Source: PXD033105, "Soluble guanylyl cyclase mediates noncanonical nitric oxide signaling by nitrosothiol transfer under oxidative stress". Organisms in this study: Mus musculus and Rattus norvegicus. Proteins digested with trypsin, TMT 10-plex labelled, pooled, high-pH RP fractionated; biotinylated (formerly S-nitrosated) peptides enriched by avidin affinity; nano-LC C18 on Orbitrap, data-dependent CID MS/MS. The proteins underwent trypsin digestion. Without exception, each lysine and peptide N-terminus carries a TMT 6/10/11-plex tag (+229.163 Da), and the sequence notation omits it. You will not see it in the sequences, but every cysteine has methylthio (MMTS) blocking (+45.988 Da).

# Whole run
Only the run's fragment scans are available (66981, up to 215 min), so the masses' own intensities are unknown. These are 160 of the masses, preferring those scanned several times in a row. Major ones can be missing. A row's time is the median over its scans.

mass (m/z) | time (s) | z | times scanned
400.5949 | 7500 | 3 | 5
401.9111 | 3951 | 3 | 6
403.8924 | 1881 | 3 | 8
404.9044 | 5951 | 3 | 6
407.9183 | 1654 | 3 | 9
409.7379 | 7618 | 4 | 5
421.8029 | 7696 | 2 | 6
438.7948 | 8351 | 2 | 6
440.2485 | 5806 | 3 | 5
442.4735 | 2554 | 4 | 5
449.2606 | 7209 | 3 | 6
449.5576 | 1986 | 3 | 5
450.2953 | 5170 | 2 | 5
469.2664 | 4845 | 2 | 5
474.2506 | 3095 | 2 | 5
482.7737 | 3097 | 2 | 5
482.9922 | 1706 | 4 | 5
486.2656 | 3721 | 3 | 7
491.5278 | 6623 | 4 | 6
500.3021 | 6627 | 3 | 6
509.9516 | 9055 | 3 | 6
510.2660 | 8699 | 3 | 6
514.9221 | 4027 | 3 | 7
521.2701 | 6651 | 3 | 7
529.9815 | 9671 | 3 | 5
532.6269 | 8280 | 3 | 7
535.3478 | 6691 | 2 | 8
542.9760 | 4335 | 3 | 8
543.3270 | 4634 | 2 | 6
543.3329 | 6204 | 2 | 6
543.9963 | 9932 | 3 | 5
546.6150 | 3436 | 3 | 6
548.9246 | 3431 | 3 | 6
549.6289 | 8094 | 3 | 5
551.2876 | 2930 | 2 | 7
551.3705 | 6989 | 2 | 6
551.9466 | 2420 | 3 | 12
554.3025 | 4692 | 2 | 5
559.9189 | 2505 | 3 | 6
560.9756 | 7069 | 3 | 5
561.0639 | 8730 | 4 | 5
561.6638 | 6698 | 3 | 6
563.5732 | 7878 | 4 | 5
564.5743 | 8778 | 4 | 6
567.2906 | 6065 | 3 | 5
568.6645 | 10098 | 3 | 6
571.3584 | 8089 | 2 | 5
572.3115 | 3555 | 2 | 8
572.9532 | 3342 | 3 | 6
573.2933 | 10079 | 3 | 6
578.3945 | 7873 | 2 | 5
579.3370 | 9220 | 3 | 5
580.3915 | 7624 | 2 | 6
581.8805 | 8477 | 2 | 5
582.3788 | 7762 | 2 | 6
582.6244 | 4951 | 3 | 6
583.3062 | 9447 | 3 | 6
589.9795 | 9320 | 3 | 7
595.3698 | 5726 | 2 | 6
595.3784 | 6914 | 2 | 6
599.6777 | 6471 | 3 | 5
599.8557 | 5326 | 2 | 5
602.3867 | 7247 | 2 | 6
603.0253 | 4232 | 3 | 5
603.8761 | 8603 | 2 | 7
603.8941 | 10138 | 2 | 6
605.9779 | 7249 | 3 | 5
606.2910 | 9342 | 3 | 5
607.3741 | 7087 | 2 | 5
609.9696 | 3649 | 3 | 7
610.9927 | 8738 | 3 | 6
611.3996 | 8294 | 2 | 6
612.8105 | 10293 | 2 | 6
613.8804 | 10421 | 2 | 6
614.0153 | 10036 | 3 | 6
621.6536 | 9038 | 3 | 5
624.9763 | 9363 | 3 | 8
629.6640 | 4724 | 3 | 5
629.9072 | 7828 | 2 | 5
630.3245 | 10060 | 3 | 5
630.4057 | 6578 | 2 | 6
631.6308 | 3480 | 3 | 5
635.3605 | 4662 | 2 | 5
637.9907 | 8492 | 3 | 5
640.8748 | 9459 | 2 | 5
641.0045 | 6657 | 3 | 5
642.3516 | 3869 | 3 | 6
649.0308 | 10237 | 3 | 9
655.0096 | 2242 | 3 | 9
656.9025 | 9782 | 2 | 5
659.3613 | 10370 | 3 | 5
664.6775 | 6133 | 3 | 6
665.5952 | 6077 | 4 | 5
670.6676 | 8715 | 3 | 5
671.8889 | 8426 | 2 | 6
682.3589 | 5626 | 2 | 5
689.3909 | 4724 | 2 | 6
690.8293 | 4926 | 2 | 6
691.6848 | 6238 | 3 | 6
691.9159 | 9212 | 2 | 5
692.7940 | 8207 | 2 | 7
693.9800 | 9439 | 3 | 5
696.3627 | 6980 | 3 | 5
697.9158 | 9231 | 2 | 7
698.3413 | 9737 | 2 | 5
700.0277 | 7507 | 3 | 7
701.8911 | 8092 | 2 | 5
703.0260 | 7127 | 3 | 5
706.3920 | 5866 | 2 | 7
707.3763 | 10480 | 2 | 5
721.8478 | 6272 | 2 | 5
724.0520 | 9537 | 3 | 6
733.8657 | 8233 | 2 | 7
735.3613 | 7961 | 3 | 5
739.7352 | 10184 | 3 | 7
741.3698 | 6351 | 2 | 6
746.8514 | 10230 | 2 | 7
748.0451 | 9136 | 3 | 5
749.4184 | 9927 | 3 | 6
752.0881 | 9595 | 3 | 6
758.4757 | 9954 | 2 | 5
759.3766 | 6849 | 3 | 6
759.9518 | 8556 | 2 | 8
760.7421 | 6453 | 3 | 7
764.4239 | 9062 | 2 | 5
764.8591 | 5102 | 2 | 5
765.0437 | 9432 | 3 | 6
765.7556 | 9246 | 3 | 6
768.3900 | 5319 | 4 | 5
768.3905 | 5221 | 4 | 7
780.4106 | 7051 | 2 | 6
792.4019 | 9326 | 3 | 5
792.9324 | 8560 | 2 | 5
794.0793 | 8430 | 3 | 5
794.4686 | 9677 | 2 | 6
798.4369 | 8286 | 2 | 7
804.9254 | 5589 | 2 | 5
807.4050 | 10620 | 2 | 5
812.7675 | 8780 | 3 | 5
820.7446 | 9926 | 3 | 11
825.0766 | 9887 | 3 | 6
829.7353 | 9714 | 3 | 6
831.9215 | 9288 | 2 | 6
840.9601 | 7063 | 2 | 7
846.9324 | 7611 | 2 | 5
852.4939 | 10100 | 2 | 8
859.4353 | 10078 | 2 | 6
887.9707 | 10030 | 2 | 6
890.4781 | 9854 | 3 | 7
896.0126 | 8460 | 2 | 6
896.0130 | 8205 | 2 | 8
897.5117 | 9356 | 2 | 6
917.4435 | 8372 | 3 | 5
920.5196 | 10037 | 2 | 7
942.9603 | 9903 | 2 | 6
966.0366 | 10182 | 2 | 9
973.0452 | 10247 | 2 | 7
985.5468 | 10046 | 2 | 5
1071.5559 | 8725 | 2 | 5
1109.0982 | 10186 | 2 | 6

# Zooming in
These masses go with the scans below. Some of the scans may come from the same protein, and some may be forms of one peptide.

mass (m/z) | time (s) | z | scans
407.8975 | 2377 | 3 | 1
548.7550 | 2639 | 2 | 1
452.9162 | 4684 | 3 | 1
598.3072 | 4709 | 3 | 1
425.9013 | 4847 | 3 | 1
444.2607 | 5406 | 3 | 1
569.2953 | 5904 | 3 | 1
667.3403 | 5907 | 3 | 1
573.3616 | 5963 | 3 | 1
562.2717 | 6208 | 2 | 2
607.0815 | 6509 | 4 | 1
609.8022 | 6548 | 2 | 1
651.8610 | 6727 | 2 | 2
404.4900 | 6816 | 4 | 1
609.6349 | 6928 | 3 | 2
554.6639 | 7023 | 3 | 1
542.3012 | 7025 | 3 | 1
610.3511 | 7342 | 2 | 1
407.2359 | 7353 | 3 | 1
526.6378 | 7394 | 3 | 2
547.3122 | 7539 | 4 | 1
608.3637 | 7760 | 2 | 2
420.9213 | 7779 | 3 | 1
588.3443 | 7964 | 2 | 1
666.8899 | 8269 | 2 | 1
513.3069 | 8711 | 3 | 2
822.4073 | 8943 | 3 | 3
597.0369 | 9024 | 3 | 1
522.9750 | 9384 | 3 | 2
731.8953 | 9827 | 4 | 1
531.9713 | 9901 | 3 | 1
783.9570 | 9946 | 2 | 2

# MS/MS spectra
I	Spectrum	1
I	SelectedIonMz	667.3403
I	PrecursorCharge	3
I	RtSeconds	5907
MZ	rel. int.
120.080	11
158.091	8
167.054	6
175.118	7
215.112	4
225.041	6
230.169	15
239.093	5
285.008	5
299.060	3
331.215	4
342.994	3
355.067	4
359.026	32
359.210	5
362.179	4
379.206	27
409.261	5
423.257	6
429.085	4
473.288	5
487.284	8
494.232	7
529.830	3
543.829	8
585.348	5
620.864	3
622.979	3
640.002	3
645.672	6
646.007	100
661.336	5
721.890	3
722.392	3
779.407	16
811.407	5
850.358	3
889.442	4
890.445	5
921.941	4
First choice: EKEQLM[+15.9949]ASDDFGR [0.99]
Protein: Spectrin alpha chain, non-erythrocytic 1 (Sptan1, P16086, Rattus norvegicus)
Marked peaks:
| m/z | ion |
|---|---|
| 120.080 | immonium F |
| 158.091 | y1-NH3 |
| 175.118 | y1 |
| 215.112 | y2-NH3 |
| 230.169 | intact tag |
| 331.215 | a1 |
| 359.210 | b1 |
| 362.179 | y3-NH3 |
| 379.206 | y3 |
| 423.257 | b3 2+ |
| 487.284 | b4 2+ |
| 494.232 | y4 |
| 543.829 | b5 2+ |
| 646.007 | precursor-CH4SO 3+ |
| 661.336 | precursor-H2O 3+ |
| 811.407 | b10 2+ |
| 850.358 | y8-CH4SO |

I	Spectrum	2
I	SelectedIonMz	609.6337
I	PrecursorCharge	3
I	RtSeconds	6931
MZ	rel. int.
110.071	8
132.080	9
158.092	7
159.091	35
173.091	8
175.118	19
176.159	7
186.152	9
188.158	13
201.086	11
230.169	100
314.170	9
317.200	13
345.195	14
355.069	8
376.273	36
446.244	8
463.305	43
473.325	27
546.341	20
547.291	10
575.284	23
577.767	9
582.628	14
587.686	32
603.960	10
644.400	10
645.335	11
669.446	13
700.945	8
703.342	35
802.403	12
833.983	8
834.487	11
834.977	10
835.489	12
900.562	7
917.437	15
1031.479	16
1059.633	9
First choice: DTEQVDNWM[+15.9949]SK [0.99]
Protein: Spectrin alpha chain, non-erythrocytic 1 (Sptan1, P16086, Rattus norvegicus)
Marked peaks:
| m/z | ion |
|---|---|
| 159.091 | immonium W |
| 230.169 | intact tag |
| 317.200 | a1 |
| 345.195 | b1 |
| 376.273 | y1 |
| 446.244 | b2 |
| 463.305 | y2 |
| 546.341 | y3-CH4SO |
| 547.291 | a3 |
| 575.284 | b3 |
| 603.960 | precursor-NH3 3+ |
| 703.342 | b4 |
| 802.403 | b5 |
| 917.437 | b6 |
| 1031.479 | b7 |

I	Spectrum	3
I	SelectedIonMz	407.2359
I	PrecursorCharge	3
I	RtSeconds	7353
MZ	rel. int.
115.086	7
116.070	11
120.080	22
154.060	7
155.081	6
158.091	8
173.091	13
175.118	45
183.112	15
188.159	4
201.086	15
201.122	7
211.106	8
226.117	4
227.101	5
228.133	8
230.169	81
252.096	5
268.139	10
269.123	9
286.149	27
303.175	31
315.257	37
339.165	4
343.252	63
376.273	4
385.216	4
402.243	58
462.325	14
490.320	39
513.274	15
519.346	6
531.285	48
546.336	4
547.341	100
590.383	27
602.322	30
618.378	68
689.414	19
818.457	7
First choice: LFGAAEVQR [0.99]
Protein: Spectrin alpha chain, non-erythrocytic 1 (Sptan1, P16086, Rattus norvegicus)
Marked peaks:
| m/z | ion |
|---|---|
| 120.080 | immonium F |
| 158.091 | y1-NH3 |
| 173.091 | internal AE-CO |
| 175.118 | y1 |
| 201.086 | internal AE |
| 228.133 | internal VQ |
| 230.169 | intact tag |
| 286.149 | y2-NH3 |
| 303.175 | y2 |
| 315.257 | a1 |
| 343.252 | b1 |
| 385.216 | y3-NH3 |
| 402.243 | y3 |
| 462.325 | a2 |
| 490.320 | b2 |
| 513.274 | y4-H2O |
| 519.346 | a3 |
| 531.285 | y4 |
| 547.341 | b3 |
| 590.383 | a4 |
| 602.322 | y5 |
| 618.378 | b4 |
| 689.414 | b5 |
| 818.457 | b6 |

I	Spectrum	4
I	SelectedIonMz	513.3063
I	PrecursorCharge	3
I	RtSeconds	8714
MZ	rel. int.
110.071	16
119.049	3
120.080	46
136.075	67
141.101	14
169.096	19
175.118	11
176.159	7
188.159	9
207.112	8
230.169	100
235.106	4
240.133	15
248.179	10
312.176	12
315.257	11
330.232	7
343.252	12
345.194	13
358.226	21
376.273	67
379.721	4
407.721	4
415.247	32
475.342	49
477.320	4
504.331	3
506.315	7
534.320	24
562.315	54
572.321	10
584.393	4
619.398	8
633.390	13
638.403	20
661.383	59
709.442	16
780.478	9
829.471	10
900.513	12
First choice: QGFVPAAYVK [0.99]
Protein: Spectrin alpha chain, non-erythrocytic 1 (Sptan1, P16086, Rattus norvegicus)
Marked peaks:
| m/z | ion |
|---|---|
| 120.080 | immonium F |
| 136.075 | immonium Y |
| 141.101 | internal PA-CO |
| 169.096 | internal PA |
| 207.112 | internal AY-CO |
| 230.169 | intact tag |
| 235.106 | internal AY |
| 240.133 | internal PAA |
| 330.232 | a1 |
| 358.226 | b1 |
| 376.273 | y1 |
| 415.247 | b2 |
| 475.342 | y2 |
| 534.320 | a3 |
| 562.315 | b3 |
| 633.390 | a4 |
| 638.403 | y3 |
| 661.383 | b4 |
| 709.442 | y4 |
| 780.478 | y5 |
| 829.471 | b6 |
| 900.513 | b7 |

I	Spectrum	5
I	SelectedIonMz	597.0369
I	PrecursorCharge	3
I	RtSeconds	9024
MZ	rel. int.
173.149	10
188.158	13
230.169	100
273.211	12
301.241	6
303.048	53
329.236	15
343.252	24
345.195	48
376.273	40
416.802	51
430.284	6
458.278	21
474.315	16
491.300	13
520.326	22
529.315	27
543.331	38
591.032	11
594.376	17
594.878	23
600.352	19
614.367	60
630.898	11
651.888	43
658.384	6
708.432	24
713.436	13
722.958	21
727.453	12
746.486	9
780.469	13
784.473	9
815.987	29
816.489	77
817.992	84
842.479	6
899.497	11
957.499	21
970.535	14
First choice: DLAALEDKVK [0.99]
Protein: Spectrin alpha chain, non-erythrocytic 1 (Sptan1, P16086, Rattus norvegicus)
Marked peaks:
| m/z | ion |
|---|---|
| 230.169 | intact tag |
| 345.195 | b1 |
| 376.273 | y1 |
| 416.802 | y3 2+ |
| 430.284 | a2 |
| 458.278 | b2 |
| 474.315 | y4 2+ |
| 529.315 | b3 |
| 591.032 | precursor-H2O 3+ |
| 600.352 | b4 |
| 630.898 | y7 2+ |
| 713.436 | b5 |
| 722.958 | y9 2+ |
| 842.479 | b6 |
| 957.499 | b7 |

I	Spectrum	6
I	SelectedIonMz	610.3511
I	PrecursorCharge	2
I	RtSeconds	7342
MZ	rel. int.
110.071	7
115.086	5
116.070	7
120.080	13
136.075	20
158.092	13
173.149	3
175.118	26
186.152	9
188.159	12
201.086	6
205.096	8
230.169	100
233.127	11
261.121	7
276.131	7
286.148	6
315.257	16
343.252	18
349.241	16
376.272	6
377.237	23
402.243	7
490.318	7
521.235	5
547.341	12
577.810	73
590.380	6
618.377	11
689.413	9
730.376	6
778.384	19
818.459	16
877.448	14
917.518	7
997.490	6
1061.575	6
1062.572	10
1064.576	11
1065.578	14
Same neutral mass as scan 3, in a different charge state and at about the same time. Recurring here: that scan's b1, b2, b3, b4, b5, b6, y1 and y3.
First choice: LFGAAEVQR [0.99]
Protein: Spectrin alpha chain, non-erythrocytic 1 (Sptan1, P16086, Rattus norvegicus)
Marked peaks:
| m/z | ion |
|---|---|
| 120.080 | immonium F |
| 158.092 | y1-NH3 |
| 175.118 | y1 |
| 230.169 | intact tag |
| 276.131 | internal FGA |
| 286.148 | y2-NH3 |
| 315.257 | a1 |
| 343.252 | b1 |
| 402.243 | y3 |
| 490.318 | b2 |
| 547.341 | b3 |
| 590.380 | a4 |
| 618.377 | b4 |
| 689.413 | b5 |
| 730.376 | y7 |
| 818.459 | b6 |
| 877.448 | y8 |
| 917.518 | b7 |

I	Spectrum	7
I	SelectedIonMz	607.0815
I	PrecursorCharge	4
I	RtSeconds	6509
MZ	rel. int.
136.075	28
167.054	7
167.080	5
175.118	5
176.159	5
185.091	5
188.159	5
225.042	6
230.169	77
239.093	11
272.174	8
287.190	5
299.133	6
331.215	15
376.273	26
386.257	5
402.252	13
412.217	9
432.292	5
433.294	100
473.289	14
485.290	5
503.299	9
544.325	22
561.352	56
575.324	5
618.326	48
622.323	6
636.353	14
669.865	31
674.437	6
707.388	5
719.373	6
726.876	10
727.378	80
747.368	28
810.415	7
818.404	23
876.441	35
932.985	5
First choice: TATDEAYKDPSNLQGK [0.99]
Protein: Spectrin alpha chain, non-erythrocytic 1 (Sptan1, P16086, Rattus norvegicus)
Marked peaks:
| m/z | ion |
|---|---|
| 136.075 | immonium Y |
| 167.080 | internal PS-H2O |
| 185.091 | internal PS |
| 230.169 | intact tag |
| 299.133 | internal PSN |
| 331.215 | b1 |
| 376.273 | y1 |
| 402.252 | b2 |
| 412.217 | internal PSNL |
| 433.294 | y2 |
| 473.289 | internal KD |
| 485.290 | b3-H2O |
| 503.299 | b3 |
| 544.325 | y3-NH3 |
| 561.352 | y3 |
| 618.326 | b4 |
| 636.353 | internal YKD |
| 669.865 | b8 2+ |
| 674.437 | y4 |
| 707.388 | internal AYKD |
| 719.373 | a5 |
| 727.378 | b9 2+ |
| 747.368 | b5 |
| 810.415 | b11-H2O 2+ |
| 818.404 | b6 |
| 876.441 | b12 2+ |
| 932.985 | b13 2+ |

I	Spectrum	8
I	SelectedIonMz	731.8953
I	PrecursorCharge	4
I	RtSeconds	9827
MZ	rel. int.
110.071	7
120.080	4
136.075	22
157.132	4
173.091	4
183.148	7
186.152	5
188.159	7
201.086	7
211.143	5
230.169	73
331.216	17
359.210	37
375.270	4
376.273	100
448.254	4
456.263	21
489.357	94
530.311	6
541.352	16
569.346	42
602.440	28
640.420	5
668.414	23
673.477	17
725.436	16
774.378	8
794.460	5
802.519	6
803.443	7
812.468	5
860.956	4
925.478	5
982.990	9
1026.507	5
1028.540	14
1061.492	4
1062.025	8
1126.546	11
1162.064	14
First choice: EPIVGSTDYGKDEDSAEALLK [0.99]
Protein: Spectrin alpha chain, non-erythrocytic 1 (Sptan1, P16086, Rattus norvegicus)
Marked peaks:
| m/z | ion |
|---|---|
| 136.075 | immonium Y |
| 173.091 | internal AE-CO |
| 183.148 | internal PI-CO |
| 201.086 | internal AE |
| 211.143 | internal PI |
| 230.169 | intact tag |
| 331.216 | a1 |
| 359.210 | b1 |
| 376.273 | y1 |
| 456.263 | b2 |
| 489.357 | y2 |
| 530.311 | internal GKD |
| 541.352 | a3 |
| 569.346 | b3 |
| 602.440 | y3 |
| 640.420 | a4 |
| 668.414 | b4 |
| 673.477 | y4 |
| 725.436 | b5 |
| 794.460 | b6-H2O |
| 802.519 | y5 |
| 803.443 | b11 2+ |
| 812.468 | b6 |
| 860.956 | b12 2+ |
| 925.478 | b13 2+ |
| 982.990 | b14 2+ |
| 1026.507 | b15 2+ |
| 1028.540 | b8 |
| 1062.025 | b16 2+ |
| 1126.546 | b17 2+ |
| 1162.064 | b18 2+ |

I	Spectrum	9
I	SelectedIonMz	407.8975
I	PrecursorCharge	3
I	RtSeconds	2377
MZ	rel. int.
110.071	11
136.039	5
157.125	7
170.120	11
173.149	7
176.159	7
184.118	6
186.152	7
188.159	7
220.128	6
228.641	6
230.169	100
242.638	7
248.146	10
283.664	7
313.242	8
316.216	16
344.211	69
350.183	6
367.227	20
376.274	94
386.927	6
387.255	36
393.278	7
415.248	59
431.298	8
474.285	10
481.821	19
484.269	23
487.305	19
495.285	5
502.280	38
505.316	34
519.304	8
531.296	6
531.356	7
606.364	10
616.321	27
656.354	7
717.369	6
First choice: NASNTEK [0.99]
Protein: Nucleosome assembly protein 1-like 4 (Nap1l4, Q5U2Z3, Rattus norvegicus)
Marked peaks:
| m/z | ion |
|---|---|
| 230.169 | intact tag |
| 316.216 | a1 |
| 344.211 | b1 |
| 376.274 | y1 |
| 387.255 | a2 |
| 415.248 | b2 |
| 474.285 | a3 |
| 484.269 | b3-H2O |
| 487.305 | y2-H2O |
| 502.280 | b3 |
| 505.316 | y2 |
| 606.364 | y3 |
| 616.321 | b4 |
| 717.369 | b5 |

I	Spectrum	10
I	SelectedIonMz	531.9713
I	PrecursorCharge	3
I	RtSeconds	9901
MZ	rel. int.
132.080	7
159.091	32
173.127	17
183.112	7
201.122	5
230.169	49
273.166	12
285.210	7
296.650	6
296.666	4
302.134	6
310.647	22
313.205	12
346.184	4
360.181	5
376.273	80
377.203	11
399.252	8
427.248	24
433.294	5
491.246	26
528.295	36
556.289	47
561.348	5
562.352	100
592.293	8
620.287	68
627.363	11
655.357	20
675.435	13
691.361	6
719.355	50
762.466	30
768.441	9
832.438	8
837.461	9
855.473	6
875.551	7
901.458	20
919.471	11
First choice: M[+15.9949]NEVISLWK [0.99]
Protein: Spectrin alpha chain, non-erythrocytic 1 (Sptan1, P16086, Rattus norvegicus)
Marked peaks:
| m/z | ion |
|---|---|
| 159.091 | immonium W |
| 173.127 | internal IS-CO |
| 183.112 | internal IS-H2O |
| 201.122 | internal IS |
| 230.169 | intact tag |
| 273.166 | y2-NH3 2+ |
| 376.273 | y1 |
| 377.203 | b1 |
| 427.248 | b2-CH4SO |
| 491.246 | b2 |
| 556.289 | b3-CH4SO |
| 562.352 | y2 |
| 592.293 | a3 |
| 620.287 | b3 |
| 655.357 | b4-CH4SO |
| 675.435 | y3 |
| 691.361 | a4 |
| 719.355 | b4 |
| 762.466 | y4 |
| 768.441 | b5-CH4SO |
| 832.438 | b5 |
| 855.473 | b6-CH4SO |
| 875.551 | y5 |
| 901.458 | b6-H2O |
| 919.471 | b6 |

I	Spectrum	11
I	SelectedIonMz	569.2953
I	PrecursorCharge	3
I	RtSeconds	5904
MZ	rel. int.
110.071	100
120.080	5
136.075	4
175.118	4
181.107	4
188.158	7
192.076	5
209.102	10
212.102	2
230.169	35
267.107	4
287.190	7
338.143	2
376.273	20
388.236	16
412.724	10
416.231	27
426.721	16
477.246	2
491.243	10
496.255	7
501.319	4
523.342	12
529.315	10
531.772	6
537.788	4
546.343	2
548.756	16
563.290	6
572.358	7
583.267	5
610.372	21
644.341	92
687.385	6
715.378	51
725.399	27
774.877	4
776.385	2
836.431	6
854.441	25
First choice: GEIDAHEDSFK [0.99]
Protein: Spectrin alpha chain, non-erythrocytic 1 (Sptan1, P16086, Rattus norvegicus)
Marked peaks:
| m/z | ion |
|---|---|
| 110.071 | immonium H |
| 120.080 | immonium F |
| 181.107 | internal AH-CO |
| 209.102 | internal AH |
| 230.169 | intact tag |
| 267.107 | internal HE |
| 287.190 | b1 |
| 338.143 | internal AHE |
| 376.273 | y1 |
| 388.236 | a2 |
| 416.231 | b2 |
| 426.721 | b6 2+ |
| 491.243 | b7 2+ |
| 496.255 | y6 2+ |
| 501.319 | a3 |
| 523.342 | y2 |
| 529.315 | b3 |
| 531.772 | y7 2+ |
| 548.756 | b8 2+ |
| 563.290 | precursor-H2O 3+ |
| 583.267 | b9-H2O 2+ |
| 610.372 | y3 |
| 644.341 | b4 |
| 687.385 | a5 |
| 715.378 | b5 |
| 725.399 | y4 |
| 836.431 | y5-H2O |
| 854.441 | y5 |

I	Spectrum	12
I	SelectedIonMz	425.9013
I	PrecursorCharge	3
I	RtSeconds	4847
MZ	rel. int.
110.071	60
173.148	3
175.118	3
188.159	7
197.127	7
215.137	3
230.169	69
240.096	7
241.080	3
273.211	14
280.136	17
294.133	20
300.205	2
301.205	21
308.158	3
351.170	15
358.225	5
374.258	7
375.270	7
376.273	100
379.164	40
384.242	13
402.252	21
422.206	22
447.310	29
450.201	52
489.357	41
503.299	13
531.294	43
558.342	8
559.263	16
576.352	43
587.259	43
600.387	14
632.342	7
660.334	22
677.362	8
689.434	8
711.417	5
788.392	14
First choice: CAHIEAK [0.99]
Protein: Nucleosome assembly protein 1-like 4 (Nap1l4, Q5U2Z3, Rattus norvegicus)
Marked peaks:
| m/z | ion |
|---|---|
| 110.071 | immonium H |
| 230.169 | intact tag |
| 294.133 | b3 2+ |
| 351.170 | a1 |
| 376.273 | y1 |
| 379.164 | b1 |
| 422.206 | a2 |
| 447.310 | y2 |
| 450.201 | b2 |
| 558.342 | y3-H2O |
| 559.263 | a3 |
| 576.352 | y3 |
| 587.259 | b3 |
| 689.434 | y4 |

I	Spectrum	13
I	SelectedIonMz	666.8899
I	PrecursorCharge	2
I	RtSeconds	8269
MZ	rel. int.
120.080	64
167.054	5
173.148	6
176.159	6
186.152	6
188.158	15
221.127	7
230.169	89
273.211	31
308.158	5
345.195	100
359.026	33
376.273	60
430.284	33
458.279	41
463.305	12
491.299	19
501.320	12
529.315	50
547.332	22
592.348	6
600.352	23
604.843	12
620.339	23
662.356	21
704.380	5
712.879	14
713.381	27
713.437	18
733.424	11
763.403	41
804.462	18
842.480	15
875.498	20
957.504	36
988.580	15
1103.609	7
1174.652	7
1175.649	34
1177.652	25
Against scan 5, the neutral mass is about 456.32 Da lighter. Shared peaks include that scan's b1, b2, b3, b4, b5, b6, b7 and y1.
First choice: DLAALEDK [0.99]
Protein: Spectrin alpha chain, non-erythrocytic 1 (Sptan1, P16086, Rattus norvegicus)
Marked peaks:
| m/z | ion |
|---|---|
| 230.169 | intact tag |
| 345.195 | b1 |
| 376.273 | y1 |
| 430.284 | a2 |
| 458.279 | b2 |
| 491.299 | y2 |
| 501.320 | a3 |
| 529.315 | b3 |
| 600.352 | b4 |
| 620.339 | y3 |
| 713.437 | b5 |
| 733.424 | y4 |
| 804.462 | y5 |
| 842.480 | b6 |
| 875.498 | y6 |
| 957.504 | b7 |
| 988.580 | y7 |

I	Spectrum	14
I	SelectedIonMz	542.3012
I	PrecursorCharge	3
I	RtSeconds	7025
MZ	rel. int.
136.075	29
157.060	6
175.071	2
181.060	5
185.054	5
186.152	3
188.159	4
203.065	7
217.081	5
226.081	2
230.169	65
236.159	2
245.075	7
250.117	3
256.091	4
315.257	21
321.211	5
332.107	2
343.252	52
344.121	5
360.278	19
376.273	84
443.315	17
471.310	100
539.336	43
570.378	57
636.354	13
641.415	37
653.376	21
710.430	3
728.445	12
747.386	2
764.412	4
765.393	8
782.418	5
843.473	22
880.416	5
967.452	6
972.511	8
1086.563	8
First choice: LQVASDENYK [0.99]
Protein: Spectrin alpha chain, non-erythrocytic 1 (Sptan1, P16086, Rattus norvegicus)
Marked peaks:
| m/z | ion |
|---|---|
| 136.075 | immonium Y |
| 175.071 | internal SD-CO |
| 185.054 | internal SD-H2O |
| 203.065 | internal SD |
| 217.081 | internal DE-CO |
| 230.169 | intact tag |
| 245.075 | internal DE |
| 315.257 | a1 |
| 332.107 | internal SDE |
| 343.252 | b1 |
| 376.273 | y1 |
| 443.315 | a2 |
| 471.310 | b2 |
| 539.336 | y2 |
| 570.378 | b3 |
| 636.354 | y3-NH3 |
| 641.415 | b4 |
| 653.376 | y3 |
| 710.430 | b5-H2O |
| 728.445 | b5 |
| 764.412 | y4-H2O |
| 765.393 | y4-NH3 |
| 782.418 | y4 |
| 843.473 | b6 |
| 880.416 | y5-NH3 |
| 967.452 | y6-NH3 |
| 972.511 | b7 |
| 1086.563 | b8 |

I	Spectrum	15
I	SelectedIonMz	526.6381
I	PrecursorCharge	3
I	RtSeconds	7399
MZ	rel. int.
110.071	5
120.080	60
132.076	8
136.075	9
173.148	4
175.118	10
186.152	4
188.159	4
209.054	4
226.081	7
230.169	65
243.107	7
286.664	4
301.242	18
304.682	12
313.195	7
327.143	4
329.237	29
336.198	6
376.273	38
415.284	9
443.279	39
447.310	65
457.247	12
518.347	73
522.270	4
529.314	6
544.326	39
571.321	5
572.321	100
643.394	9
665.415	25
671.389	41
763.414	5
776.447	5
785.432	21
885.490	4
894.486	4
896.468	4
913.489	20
First choice: VNEVNQFAAK [0.99]
Protein: Spectrin alpha chain, non-erythrocytic 1 (Sptan1, P16086, Rattus norvegicus)
Marked peaks:
| m/z | ion |
|---|---|
| 120.080 | immonium F |
| 230.169 | intact tag |
| 243.107 | internal NQ |
| 301.242 | a1 |
| 329.237 | b1 |
| 336.198 | y7 3+ |
| 376.273 | y1 |
| 415.284 | a2 |
| 443.279 | b2 |
| 447.310 | y2 |
| 518.347 | y3 |
| 544.326 | a3 |
| 572.321 | b3 |
| 643.394 | a4 |
| 665.415 | y4 |
| 671.389 | b4 |
| 776.447 | y5-NH3 |
| 785.432 | b5 |
| 885.490 | a6 |
| 896.468 | b6-NH3 |
| 913.489 | b6 |

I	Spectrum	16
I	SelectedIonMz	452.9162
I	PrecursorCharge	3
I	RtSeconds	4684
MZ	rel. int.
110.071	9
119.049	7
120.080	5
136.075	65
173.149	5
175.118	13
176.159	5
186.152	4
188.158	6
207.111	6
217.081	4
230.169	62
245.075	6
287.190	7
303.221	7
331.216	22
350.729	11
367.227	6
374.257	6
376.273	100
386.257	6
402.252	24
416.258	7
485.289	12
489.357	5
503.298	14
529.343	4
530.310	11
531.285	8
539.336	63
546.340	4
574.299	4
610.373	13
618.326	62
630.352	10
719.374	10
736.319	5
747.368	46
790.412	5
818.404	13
Compared with scan 7, the neutral mass is about 1068.57 Da lighter. Recurring here: scan 7's b1, b2, b3, b4, b5, b6 and y1.
First choice: TATDEAYK [0.99]
Protein: Spectrin alpha chain, non-erythrocytic 1 (Sptan1, P16086, Rattus norvegicus)
Marked peaks:
| m/z | ion |
|---|---|
| 136.075 | immonium Y |
| 217.081 | internal TD |
| 230.169 | intact tag |
| 245.075 | internal DE |
| 303.221 | a1 |
| 331.216 | b1 |
| 374.257 | a2 |
| 376.273 | y1 |
| 402.252 | b2 |
| 485.289 | b3-H2O |
| 503.298 | b3 |
| 539.336 | y2 |
| 610.373 | y3 |
| 618.326 | b4 |
| 719.374 | a5 |
| 747.368 | b5 |
| 790.412 | a6 |
| 818.404 | b6 |

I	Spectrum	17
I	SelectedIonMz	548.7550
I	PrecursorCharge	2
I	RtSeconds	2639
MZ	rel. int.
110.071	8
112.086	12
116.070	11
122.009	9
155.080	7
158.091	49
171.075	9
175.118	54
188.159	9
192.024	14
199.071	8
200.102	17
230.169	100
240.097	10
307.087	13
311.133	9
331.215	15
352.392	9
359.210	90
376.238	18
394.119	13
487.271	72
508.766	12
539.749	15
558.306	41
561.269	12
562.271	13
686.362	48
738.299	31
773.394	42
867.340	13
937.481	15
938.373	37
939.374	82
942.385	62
First choice: EQAQSCR [0.98]
Protein: Spectrin alpha chain, non-erythrocytic 1 (Sptan1, P16086, Rattus norvegicus)
Marked peaks:
| m/z | ion |
|---|---|
| 112.086 | immonium R-NH3 |
| 158.091 | y1-NH3 |
| 175.118 | y1 |
| 200.102 | internal QA |
| 230.169 | intact tag |
| 307.087 | y2-NH3 |
| 331.215 | a1 |
| 359.210 | b1 |
| 394.119 | y3-NH3 |
| 487.271 | b2 |
| 539.749 | precursor-H2O 2+ |
| 558.306 | b3 |
| 686.362 | b4 |
| 738.299 | y6 |
| 773.394 | b5 |

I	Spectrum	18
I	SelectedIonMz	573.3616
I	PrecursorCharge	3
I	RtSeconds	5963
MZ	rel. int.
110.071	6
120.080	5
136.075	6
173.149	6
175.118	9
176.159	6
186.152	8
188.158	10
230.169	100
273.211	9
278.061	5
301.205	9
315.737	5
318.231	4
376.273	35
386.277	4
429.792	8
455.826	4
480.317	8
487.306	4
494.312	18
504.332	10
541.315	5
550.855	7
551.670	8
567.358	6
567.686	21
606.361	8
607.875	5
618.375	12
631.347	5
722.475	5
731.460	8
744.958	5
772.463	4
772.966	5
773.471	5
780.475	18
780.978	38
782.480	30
First choice: AKLSELNQK [0.99]
Protein: Spectrin alpha chain, non-erythrocytic 1 (Sptan1, P16086, Rattus norvegicus)
Marked peaks:
| m/z | ion |
|---|---|
| 230.169 | intact tag |
| 273.211 | a1 |
| 301.205 | b1 |
| 376.273 | y1 |
| 386.277 | b3 2+ |
| 429.792 | b4 2+ |
| 487.306 | y2-NH3 |
| 494.312 | b5 2+ |
| 504.332 | y2 |
| 550.855 | b6 2+ |
| 567.358 | precursor-H2O 3+ |
| 567.686 | precursor-NH3 3+ |
| 607.875 | b7 2+ |
| 618.375 | y3 |
| 731.460 | y4 |

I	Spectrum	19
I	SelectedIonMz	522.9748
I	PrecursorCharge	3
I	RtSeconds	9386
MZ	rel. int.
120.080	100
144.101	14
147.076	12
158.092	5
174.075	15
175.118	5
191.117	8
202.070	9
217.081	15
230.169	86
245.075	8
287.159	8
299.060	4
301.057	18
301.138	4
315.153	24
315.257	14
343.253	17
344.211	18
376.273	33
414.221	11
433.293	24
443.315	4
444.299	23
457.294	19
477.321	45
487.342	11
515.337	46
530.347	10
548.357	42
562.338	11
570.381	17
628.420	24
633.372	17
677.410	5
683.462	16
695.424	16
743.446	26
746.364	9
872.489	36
First choice: ITALDEFATK [0.99]
Protein: Spectrin alpha chain, non-erythrocytic 1 (Sptan1, P16086, Rattus norvegicus)
Marked peaks:
| m/z | ion |
|---|---|
| 120.080 | immonium F |
| 217.081 | internal DE-CO |
| 230.169 | intact tag |
| 245.075 | internal DE |
| 315.257 | a1 |
| 343.253 | b1 |
| 376.273 | y1 |
| 444.299 | b2 |
| 477.321 | y2 |
| 487.342 | a3 |
| 515.337 | b3 |
| 530.347 | y3-H2O |
| 548.357 | y3 |
| 628.420 | b4 |
| 677.410 | y4-H2O |
| 695.424 | y4 |
| 743.446 | b5 |
| 872.489 | b6 |

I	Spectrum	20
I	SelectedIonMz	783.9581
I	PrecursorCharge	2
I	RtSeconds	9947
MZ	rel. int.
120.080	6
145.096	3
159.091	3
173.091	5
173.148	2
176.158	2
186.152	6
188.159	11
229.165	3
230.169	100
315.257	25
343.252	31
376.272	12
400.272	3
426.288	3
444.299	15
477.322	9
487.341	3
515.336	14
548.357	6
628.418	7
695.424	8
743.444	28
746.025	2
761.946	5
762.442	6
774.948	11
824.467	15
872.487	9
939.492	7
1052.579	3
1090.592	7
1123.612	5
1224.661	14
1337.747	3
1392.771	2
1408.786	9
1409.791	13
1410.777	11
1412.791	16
Same neutral mass as scan 19, in a different charge state, but 9 min later. Recurring here: scan 19's b3, b4, b5, b6, y1, y2, y3 and y4.
First choice: ITALDEFATK [0.99]
Protein: Spectrin alpha chain, non-erythrocytic 1 (Sptan1, P16086, Rattus norvegicus)
Marked peaks:
| m/z | ion |
|---|---|
| 120.080 | immonium F |
| 145.096 | internal TA-CO |
| 173.091 | internal TA |
| 230.169 | intact tag |
| 315.257 | a1 |
| 343.252 | b1 |
| 376.272 | y1 |
| 426.288 | b2-H2O |
| 444.299 | b2 |
| 477.322 | y2 |
| 487.341 | a3 |
| 515.336 | b3 |
| 548.357 | y3 |
| 628.418 | b4 |
| 695.424 | y4 |
| 743.444 | b5 |
| 774.948 | precursor-H2O 2+ |
| 824.467 | y5 |
| 872.487 | b6 |
| 939.492 | y6 |
| 1052.579 | y7 |
| 1090.592 | b8 |
| 1123.612 | y8 |
| 1224.661 | y9 |

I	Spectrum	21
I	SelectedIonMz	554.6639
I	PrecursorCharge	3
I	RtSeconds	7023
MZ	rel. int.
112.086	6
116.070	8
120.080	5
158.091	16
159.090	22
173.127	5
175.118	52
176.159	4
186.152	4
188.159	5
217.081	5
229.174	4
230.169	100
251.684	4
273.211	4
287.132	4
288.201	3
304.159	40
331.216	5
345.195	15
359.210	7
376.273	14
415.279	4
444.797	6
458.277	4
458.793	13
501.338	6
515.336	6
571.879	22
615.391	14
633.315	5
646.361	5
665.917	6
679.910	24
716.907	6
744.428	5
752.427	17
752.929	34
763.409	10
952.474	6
First choice: EKLSILSEER [0.99]
Protein: Spectrin alpha chain, non-erythrocytic 1 (Sptan1, P16086, Rattus norvegicus)
Marked peaks:
| m/z | ion |
|---|---|
| 112.086 | immonium R-NH3 |
| 158.091 | y1-NH3 |
| 175.118 | y1 |
| 217.081 | internal SE |
| 230.169 | intact tag |
| 287.132 | y2-NH3 |
| 304.159 | y2 |
| 331.216 | a1 |
| 359.210 | b1 |
| 415.279 | b3 2+ |
| 458.793 | b4 2+ |
| 515.336 | b5 2+ |
| 571.879 | b6 2+ |
| 615.391 | b7 2+ |
| 633.315 | y5 |
| 679.910 | b8 2+ |
| 744.428 | b9 2+ |

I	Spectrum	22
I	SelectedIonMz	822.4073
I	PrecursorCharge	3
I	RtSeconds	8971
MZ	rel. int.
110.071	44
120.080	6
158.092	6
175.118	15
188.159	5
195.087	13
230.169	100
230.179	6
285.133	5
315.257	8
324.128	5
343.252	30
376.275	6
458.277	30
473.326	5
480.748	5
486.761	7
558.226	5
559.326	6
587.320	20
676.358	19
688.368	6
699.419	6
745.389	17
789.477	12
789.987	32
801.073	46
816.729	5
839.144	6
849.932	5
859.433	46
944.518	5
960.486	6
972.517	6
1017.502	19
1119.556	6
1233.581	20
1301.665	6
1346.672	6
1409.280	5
First choice: LDETGNLM[+15.9949]ISEGHFASETIR [0.99]
Protein: Spectrin alpha chain, non-erythrocytic 1 (Sptan1, P16086, Rattus norvegicus)
Marked peaks:
| m/z | ion |
|---|---|
| 110.071 | immonium H |
| 120.080 | immonium F |
| 158.092 | y1-NH3 |
| 175.118 | y1 |
| 195.087 | internal GH |
| 230.169 | intact tag |
| 285.133 | internal HF |
| 315.257 | a1 |
| 324.128 | internal EGH |
| 343.252 | b1 |
| 458.277 | b2 |
| 480.748 | y8 2+ |
| 559.326 | a3 |
| 587.320 | b3 |
| 676.358 | y6 |
| 688.368 | b4 |
| 745.389 | b5 |
| 801.073 | precursor-CH4SO 3+ |
| 816.729 | precursor-NH3 3+ |
| 859.433 | b6 |
| 944.518 | a7 |
| 960.486 | y8 |
| 972.517 | b7 |
| 1017.502 | y9 |
| 1119.556 | b8 |
| 1233.581 | y11 |
| 1301.665 | b10-H2O |
| 1346.672 | y12 |

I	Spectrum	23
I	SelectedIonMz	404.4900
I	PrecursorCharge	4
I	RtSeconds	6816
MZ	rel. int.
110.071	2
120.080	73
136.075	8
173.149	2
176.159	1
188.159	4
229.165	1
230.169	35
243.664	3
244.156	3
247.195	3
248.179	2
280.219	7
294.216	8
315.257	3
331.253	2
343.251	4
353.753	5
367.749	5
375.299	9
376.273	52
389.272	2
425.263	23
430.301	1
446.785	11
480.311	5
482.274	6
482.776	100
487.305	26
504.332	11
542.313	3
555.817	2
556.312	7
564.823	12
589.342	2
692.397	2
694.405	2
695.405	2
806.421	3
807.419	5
First choice: KFDDFQK [0.99]
Protein: Spectrin alpha chain, non-erythrocytic 1 (Sptan1, P16086, Rattus norvegicus)
Marked peaks:
| m/z | ion |
|---|---|
| 120.080 | immonium F |
| 230.169 | intact tag |
| 244.156 | y2-NH3 2+ |
| 294.216 | b1 2+ |
| 367.749 | b2 2+ |
| 376.273 | y1 |
| 425.263 | b3 2+ |
| 482.776 | b4 2+ |
| 487.305 | y2-NH3 |
| 504.332 | y2 |
| 556.312 | b5 2+ |

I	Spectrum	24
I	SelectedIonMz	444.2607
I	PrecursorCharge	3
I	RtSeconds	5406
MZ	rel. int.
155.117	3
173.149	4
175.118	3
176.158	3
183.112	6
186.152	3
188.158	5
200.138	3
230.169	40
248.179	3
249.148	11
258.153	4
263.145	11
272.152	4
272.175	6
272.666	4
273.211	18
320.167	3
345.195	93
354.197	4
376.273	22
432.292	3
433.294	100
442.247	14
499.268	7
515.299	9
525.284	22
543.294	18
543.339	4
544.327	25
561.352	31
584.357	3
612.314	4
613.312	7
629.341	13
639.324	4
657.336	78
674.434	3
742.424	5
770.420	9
First choice: DPTNLQGK [0.99]
Protein: Spectrin alpha chain, non-erythrocytic 1 (Sptan1, P16086, Rattus norvegicus)
Marked peaks:
| m/z | ion |
|---|---|
| 230.169 | intact tag |
| 272.666 | y3-NH3 2+ |
| 345.195 | b1 |
| 376.273 | y1 |
| 433.294 | y2 |
| 442.247 | b2 |
| 515.299 | a3 |
| 525.284 | b3-H2O |
| 543.294 | b3 |
| 543.339 | y3-H2O |
| 544.327 | y3-NH3 |
| 561.352 | y3 |
| 629.341 | a4 |
| 639.324 | b4-H2O |
| 657.336 | b4 |
| 674.434 | y4 |
| 742.424 | a5 |
| 770.420 | b5 |

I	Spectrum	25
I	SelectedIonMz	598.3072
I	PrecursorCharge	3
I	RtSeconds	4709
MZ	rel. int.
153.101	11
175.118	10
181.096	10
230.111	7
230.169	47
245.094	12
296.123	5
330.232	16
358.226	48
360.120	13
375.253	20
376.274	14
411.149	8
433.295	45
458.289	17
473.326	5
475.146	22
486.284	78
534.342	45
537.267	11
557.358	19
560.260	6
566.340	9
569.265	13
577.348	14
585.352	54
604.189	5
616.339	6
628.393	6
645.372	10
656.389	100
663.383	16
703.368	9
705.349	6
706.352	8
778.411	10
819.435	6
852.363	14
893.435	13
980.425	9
First choice: QQVAPM[+15.9949]DDETGK [0.99]
Protein: Spectrin alpha chain, non-erythrocytic 1 (Sptan1, P16086, Rattus norvegicus)
Marked peaks:
| m/z | ion |
|---|---|
| 230.169 | intact tag |
| 245.094 | internal PM[+15.9949] |
| 330.232 | a1 |
| 358.226 | b1 |
| 360.120 | internal PM[+15.9949]D |
| 376.274 | y1 |
| 433.295 | y2 |
| 458.289 | a2 |
| 475.146 | internal PM[+15.9949]DD |
| 486.284 | b2 |
| 534.342 | y3 |
| 537.267 | y8-CH4SO 2+ |
| 557.358 | a3 |
| 560.260 | y8-H2O 2+ |
| 569.265 | y8 2+ |
| 585.352 | b3 |
| 604.189 | internal PM[+15.9949]DDE |
| 628.393 | a4 |
| 645.372 | y4-H2O |
| 656.389 | b4 |
| 663.383 | y4 |
| 778.411 | y5 |
| 893.435 | y6 |

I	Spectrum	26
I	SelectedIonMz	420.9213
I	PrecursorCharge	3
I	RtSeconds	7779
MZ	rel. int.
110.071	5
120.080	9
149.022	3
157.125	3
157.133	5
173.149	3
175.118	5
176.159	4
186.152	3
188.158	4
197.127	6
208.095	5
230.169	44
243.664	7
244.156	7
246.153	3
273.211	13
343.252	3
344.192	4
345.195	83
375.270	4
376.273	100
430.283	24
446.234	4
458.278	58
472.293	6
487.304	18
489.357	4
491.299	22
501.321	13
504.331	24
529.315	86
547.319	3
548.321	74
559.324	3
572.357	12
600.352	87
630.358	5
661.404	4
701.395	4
First choice: DLAALGDK [0.99]
Protein: Spectrin alpha chain, non-erythrocytic 1 (Sptan1, P16086, Rattus norvegicus)
Marked peaks:
| m/z | ion |
|---|---|
| 230.169 | intact tag |
| 246.153 | y2 2+ |
| 345.195 | b1 |
| 376.273 | y1 |
| 430.283 | a2 |
| 458.278 | b2 |
| 491.299 | y2 |
| 501.321 | a3 |
| 529.315 | b3 |
| 548.321 | y3 |
| 572.357 | a4 |
| 600.352 | b4 |
| 661.404 | y4 |

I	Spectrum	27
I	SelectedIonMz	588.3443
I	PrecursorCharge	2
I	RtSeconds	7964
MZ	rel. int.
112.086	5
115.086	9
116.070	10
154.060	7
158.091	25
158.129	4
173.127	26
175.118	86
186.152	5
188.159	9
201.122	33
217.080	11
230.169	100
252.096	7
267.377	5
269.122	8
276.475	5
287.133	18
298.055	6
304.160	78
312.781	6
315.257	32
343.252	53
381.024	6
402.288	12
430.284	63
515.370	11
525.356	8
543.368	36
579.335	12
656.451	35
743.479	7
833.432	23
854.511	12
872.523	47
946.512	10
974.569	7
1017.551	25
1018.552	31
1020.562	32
First choice: LSILSEER [0.95]
Protein: Spectrin alpha chain, non-erythrocytic 1 (Sptan1, P16086, Rattus norvegicus)
Marked peaks:
| m/z | ion |
|---|---|
| 112.086 | immonium R-NH3 |
| 158.091 | y1-NH3 |
| 173.127 | internal SI-CO |
| 175.118 | y1 |
| 201.122 | internal SI |
| 217.080 | internal SE |
| 230.169 | intact tag |
| 287.133 | y2-NH3 |
| 304.160 | y2 |
| 315.257 | a1 |
| 343.252 | b1 |
| 402.288 | a2 |
| 430.284 | b2 |
| 515.370 | a3 |
| 525.356 | b3-H2O |
| 543.368 | b3 |
| 579.335 | precursor-H2O 2+ |
| 656.451 | b4 |
| 743.479 | b5 |
| 833.432 | y7 |
| 854.511 | b6-H2O |
| 872.523 | b6 |

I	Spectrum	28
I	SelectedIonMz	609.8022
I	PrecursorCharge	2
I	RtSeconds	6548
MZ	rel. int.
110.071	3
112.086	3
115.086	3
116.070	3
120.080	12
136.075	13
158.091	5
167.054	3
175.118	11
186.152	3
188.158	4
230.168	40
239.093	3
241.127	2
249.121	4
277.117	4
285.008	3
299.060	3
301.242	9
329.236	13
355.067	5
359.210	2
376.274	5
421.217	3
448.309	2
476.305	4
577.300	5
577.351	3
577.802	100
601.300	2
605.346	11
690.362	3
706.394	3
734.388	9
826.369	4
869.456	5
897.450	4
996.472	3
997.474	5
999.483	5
First choice: VFEEYM[+15.9949]R [0.99]
Protein: Thioredoxin reductase-like selenoprotein T (Selenot, Q1H5H1, Rattus norvegicus)
Marked peaks:
| m/z | ion |
|---|---|
| 112.086 | immonium R-NH3 |
| 120.080 | immonium F |
| 136.075 | immonium Y |
| 158.091 | y1-NH3 |
| 175.118 | y1 |
| 230.168 | intact tag |
| 301.242 | a1 |
| 329.236 | b1 |
| 421.217 | y3-CH4SO |
| 448.309 | a2 |
| 476.305 | b2 |
| 577.351 | a3 |
| 577.802 | precursor-CH4SO 2+ |
| 605.346 | b3 |
| 706.394 | a4 |
| 734.388 | b4 |
| 826.369 | y6-CH4SO |
| 869.456 | a5 |
| 897.450 | b5 |

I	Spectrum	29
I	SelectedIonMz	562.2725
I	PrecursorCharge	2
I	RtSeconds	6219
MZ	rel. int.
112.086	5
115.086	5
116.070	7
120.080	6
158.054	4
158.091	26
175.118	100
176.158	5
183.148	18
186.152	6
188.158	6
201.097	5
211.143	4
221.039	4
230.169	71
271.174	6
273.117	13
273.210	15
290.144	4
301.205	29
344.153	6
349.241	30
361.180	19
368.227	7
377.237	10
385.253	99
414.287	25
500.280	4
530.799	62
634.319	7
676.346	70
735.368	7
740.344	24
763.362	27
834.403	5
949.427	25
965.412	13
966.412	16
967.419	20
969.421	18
First choice: ALCAEADR [0.99]
Protein: Spectrin alpha chain, non-erythrocytic 1 (Sptan1, P16086, Rattus norvegicus)
Marked peaks:
| m/z | ion |
|---|---|
| 112.086 | immonium R-NH3 |
| 158.091 | y1-NH3 |
| 175.118 | y1 |
| 230.169 | intact tag |
| 273.117 | y2-NH3 |
| 273.210 | a1 |
| 290.144 | y2 |
| 301.205 | b1 |
| 344.153 | y3-NH3 |
| 361.180 | y3 |
| 414.287 | b2 |
| 634.319 | b4 |
| 735.368 | a5 |
| 763.362 | b5 |
| 834.403 | b6 |
| 949.427 | b7 |

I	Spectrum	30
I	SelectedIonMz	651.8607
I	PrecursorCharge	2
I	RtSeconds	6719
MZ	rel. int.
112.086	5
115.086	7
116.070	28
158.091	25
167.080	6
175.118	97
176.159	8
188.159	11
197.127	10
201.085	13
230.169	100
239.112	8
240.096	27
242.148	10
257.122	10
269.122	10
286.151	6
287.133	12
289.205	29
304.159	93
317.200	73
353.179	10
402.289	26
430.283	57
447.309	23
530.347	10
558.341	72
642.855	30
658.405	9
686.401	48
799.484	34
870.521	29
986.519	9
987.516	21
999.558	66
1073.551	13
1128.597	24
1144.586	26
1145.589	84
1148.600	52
First choice: SLQQLAEER [0.99]
Protein: Spectrin alpha chain, non-erythrocytic 1 (Sptan1, P16086, Rattus norvegicus)
Marked peaks:
| m/z | ion |
|---|---|
| 112.086 | immonium R-NH3 |
| 158.091 | y1-NH3 |
| 175.118 | y1 |
| 201.085 | internal AE |
| 230.169 | intact tag |
| 242.148 | internal LQ |
| 257.122 | internal QQ |
| 286.151 | y2-H2O |
| 287.133 | y2-NH3 |
| 289.205 | a1 |
| 304.159 | y2 |
| 317.200 | b1 |
| 402.289 | a2 |
| 430.283 | b2 |
| 530.347 | a3 |
| 558.341 | b3 |
| 642.855 | precursor-H2O 2+ |
| 658.405 | a4 |
| 686.401 | b4 |
| 799.484 | b5 |
| 870.521 | b6 |
| 986.519 | y8 |
| 999.558 | b7 |
| 1128.597 | b8 |

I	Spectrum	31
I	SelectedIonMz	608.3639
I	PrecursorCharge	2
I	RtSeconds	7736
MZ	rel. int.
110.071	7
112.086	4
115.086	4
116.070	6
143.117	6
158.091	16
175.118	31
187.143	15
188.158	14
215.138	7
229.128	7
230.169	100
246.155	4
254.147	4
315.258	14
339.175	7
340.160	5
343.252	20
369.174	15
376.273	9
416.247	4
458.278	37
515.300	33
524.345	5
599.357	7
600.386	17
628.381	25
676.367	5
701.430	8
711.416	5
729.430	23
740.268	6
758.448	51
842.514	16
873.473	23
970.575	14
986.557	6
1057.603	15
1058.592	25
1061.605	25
First choice: IDGITIQAR [0.99]
Protein: Spectrin alpha chain, non-erythrocytic 1 (Sptan1, P16086, Rattus norvegicus)
Marked peaks:
| m/z | ion |
|---|---|
| 112.086 | immonium R-NH3 |
| 158.091 | y1-NH3 |
| 175.118 | y1 |
| 187.143 | internal IT-CO |
| 215.138 | internal IT |
| 229.128 | y2-NH3 |
| 230.169 | intact tag |
| 246.155 | y2 |
| 315.258 | a1 |
| 343.252 | b1 |
| 458.278 | b2 |
| 515.300 | b3 |
| 599.357 | precursor-H2O 2+ |
| 600.386 | a4 |
| 628.381 | b4 |
| 701.430 | y6 |
| 711.416 | b5-H2O |
| 729.430 | b5 |
| 758.448 | y7 |
| 842.514 | b6 |
| 873.473 | y8 |
| 970.575 | b7 |

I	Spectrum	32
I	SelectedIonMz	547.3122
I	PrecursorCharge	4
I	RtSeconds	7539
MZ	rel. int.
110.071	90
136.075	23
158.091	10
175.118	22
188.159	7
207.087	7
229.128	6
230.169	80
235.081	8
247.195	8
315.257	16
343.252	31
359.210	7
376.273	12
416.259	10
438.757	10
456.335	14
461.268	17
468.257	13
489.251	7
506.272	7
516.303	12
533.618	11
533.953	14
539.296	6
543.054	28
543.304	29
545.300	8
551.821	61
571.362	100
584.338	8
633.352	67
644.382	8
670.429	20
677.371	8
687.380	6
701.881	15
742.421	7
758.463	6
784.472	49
First choice: LIDVNHYAKEEVAAR [0.99]
Protein: Spectrin alpha chain, non-erythrocytic 1 (Sptan1, P16086, Rattus norvegicus)
Marked peaks:
| m/z | ion |
|---|---|
| 110.071 | immonium H |
| 136.075 | immonium Y |
| 158.091 | y1-NH3 |
| 175.118 | y1 |
| 229.128 | y2-NH3 |
| 230.169 | intact tag |
| 315.257 | a1 |
| 343.252 | b1 |
| 416.259 | y4 |
| 456.335 | b2 |
| 461.268 | b6 2+ |
| 468.257 | y10 3+ |
| 506.272 | y11 3+ |
| 516.303 | y7 2+ |
| 539.296 | y12 3+ |
| 543.054 | precursor-NH3 4+ |
| 543.304 | y8-NH3 2+ |
| 545.300 | y5 |
| 551.821 | y8 2+ |
| 571.362 | b3 |
| 633.352 | y9 2+ |
| 670.429 | b4 |
| 687.380 | internal AKEE |
| 701.881 | y10 2+ |
| 784.472 | b5 |

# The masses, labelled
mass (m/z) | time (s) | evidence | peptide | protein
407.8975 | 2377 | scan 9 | NASNTEK | Nap1l4
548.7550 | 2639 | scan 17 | EQAQSCR | Sptan1
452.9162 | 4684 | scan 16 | TATDEAYK | Sptan1
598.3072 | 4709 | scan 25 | QQVAPM[+15.9949]DDETGK | Sptan1
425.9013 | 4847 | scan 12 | CAHIEAK | Nap1l4
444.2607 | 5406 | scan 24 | DPTNLQGK | Sptan1
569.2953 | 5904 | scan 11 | GEIDAHEDSFK | Sptan1
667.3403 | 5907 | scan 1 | EKEQLM[+15.9949]ASDDFGR | Sptan1
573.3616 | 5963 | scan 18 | AKLSELNQK | Sptan1
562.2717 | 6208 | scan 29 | ALCAEADR | Sptan1
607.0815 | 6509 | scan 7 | TATDEAYKDPSNLQGK | Sptan1
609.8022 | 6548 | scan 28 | VFEEYM[+15.9949]R | Selenot
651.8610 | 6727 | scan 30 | SLQQLAEER | Sptan1
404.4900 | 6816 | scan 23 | KFDDFQK | Sptan1
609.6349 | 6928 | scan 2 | DTEQVDNWM[+15.9949]SK | Sptan1
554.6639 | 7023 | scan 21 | EKLSILSEER | Sptan1
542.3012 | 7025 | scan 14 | LQVASDENYK | Sptan1
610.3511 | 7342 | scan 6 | LFGAAEVQR | Sptan1
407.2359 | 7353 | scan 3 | LFGAAEVQR | Sptan1
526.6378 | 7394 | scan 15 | VNEVNQFAAK | Sptan1
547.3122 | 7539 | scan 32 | LIDVNHYAKEEVAAR | Sptan1
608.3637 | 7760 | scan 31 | IDGITIQAR | Sptan1
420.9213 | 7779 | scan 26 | DLAALGDK | Sptan1
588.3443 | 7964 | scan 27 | LSILSEER | Sptan1
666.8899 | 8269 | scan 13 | DLAALEDK | Sptan1
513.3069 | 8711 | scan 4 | QGFVPAAYVK | Sptan1
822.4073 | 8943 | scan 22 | LDETGNLM[+15.9949]ISEGHFASETIR | Sptan1
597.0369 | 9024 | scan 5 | DLAALEDKVK | Sptan1
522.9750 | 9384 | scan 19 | ITALDEFATK | Sptan1
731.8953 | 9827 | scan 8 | EPIVGSTDYGKDEDSAEALLK | Sptan1
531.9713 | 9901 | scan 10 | M[+15.9949]NEVISLWK | Sptan1
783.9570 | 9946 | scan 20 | ITALDEFATK | Sptan1

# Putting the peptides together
- Scans 1, 2, 3, 4, 5, 6, 7, 8, 10, 11, 13, 14, 15, 16, 17, 18, 19, 20, 21, 22, 23, 24, 25, 26, 27, 29, 30, 31 and 32: 27 peptides of Spectrin alpha chain, non-erythrocytic 1 (Sptan1, P16086, Rattus norvegicus). These scans cover residues 64-81, 102-121, 205-214, 251-259, 273-285, 303-320, 408-418, 440-449, 475-485, 523-532, 595-610, 638-661, 734-742, 863-871, 910-930, 951-969, 1013-1022, 1132-1138, 1217-1225 and 1281-1288 of its 2472 residues.
- Scans 9 and 12: 2 peptides of Nucleosome assembly protein 1-like 4 (Nap1l4, Q5U2Z3, Rattus norvegicus). These scans cover residues 20-26 and 77-83 of its 386 residues.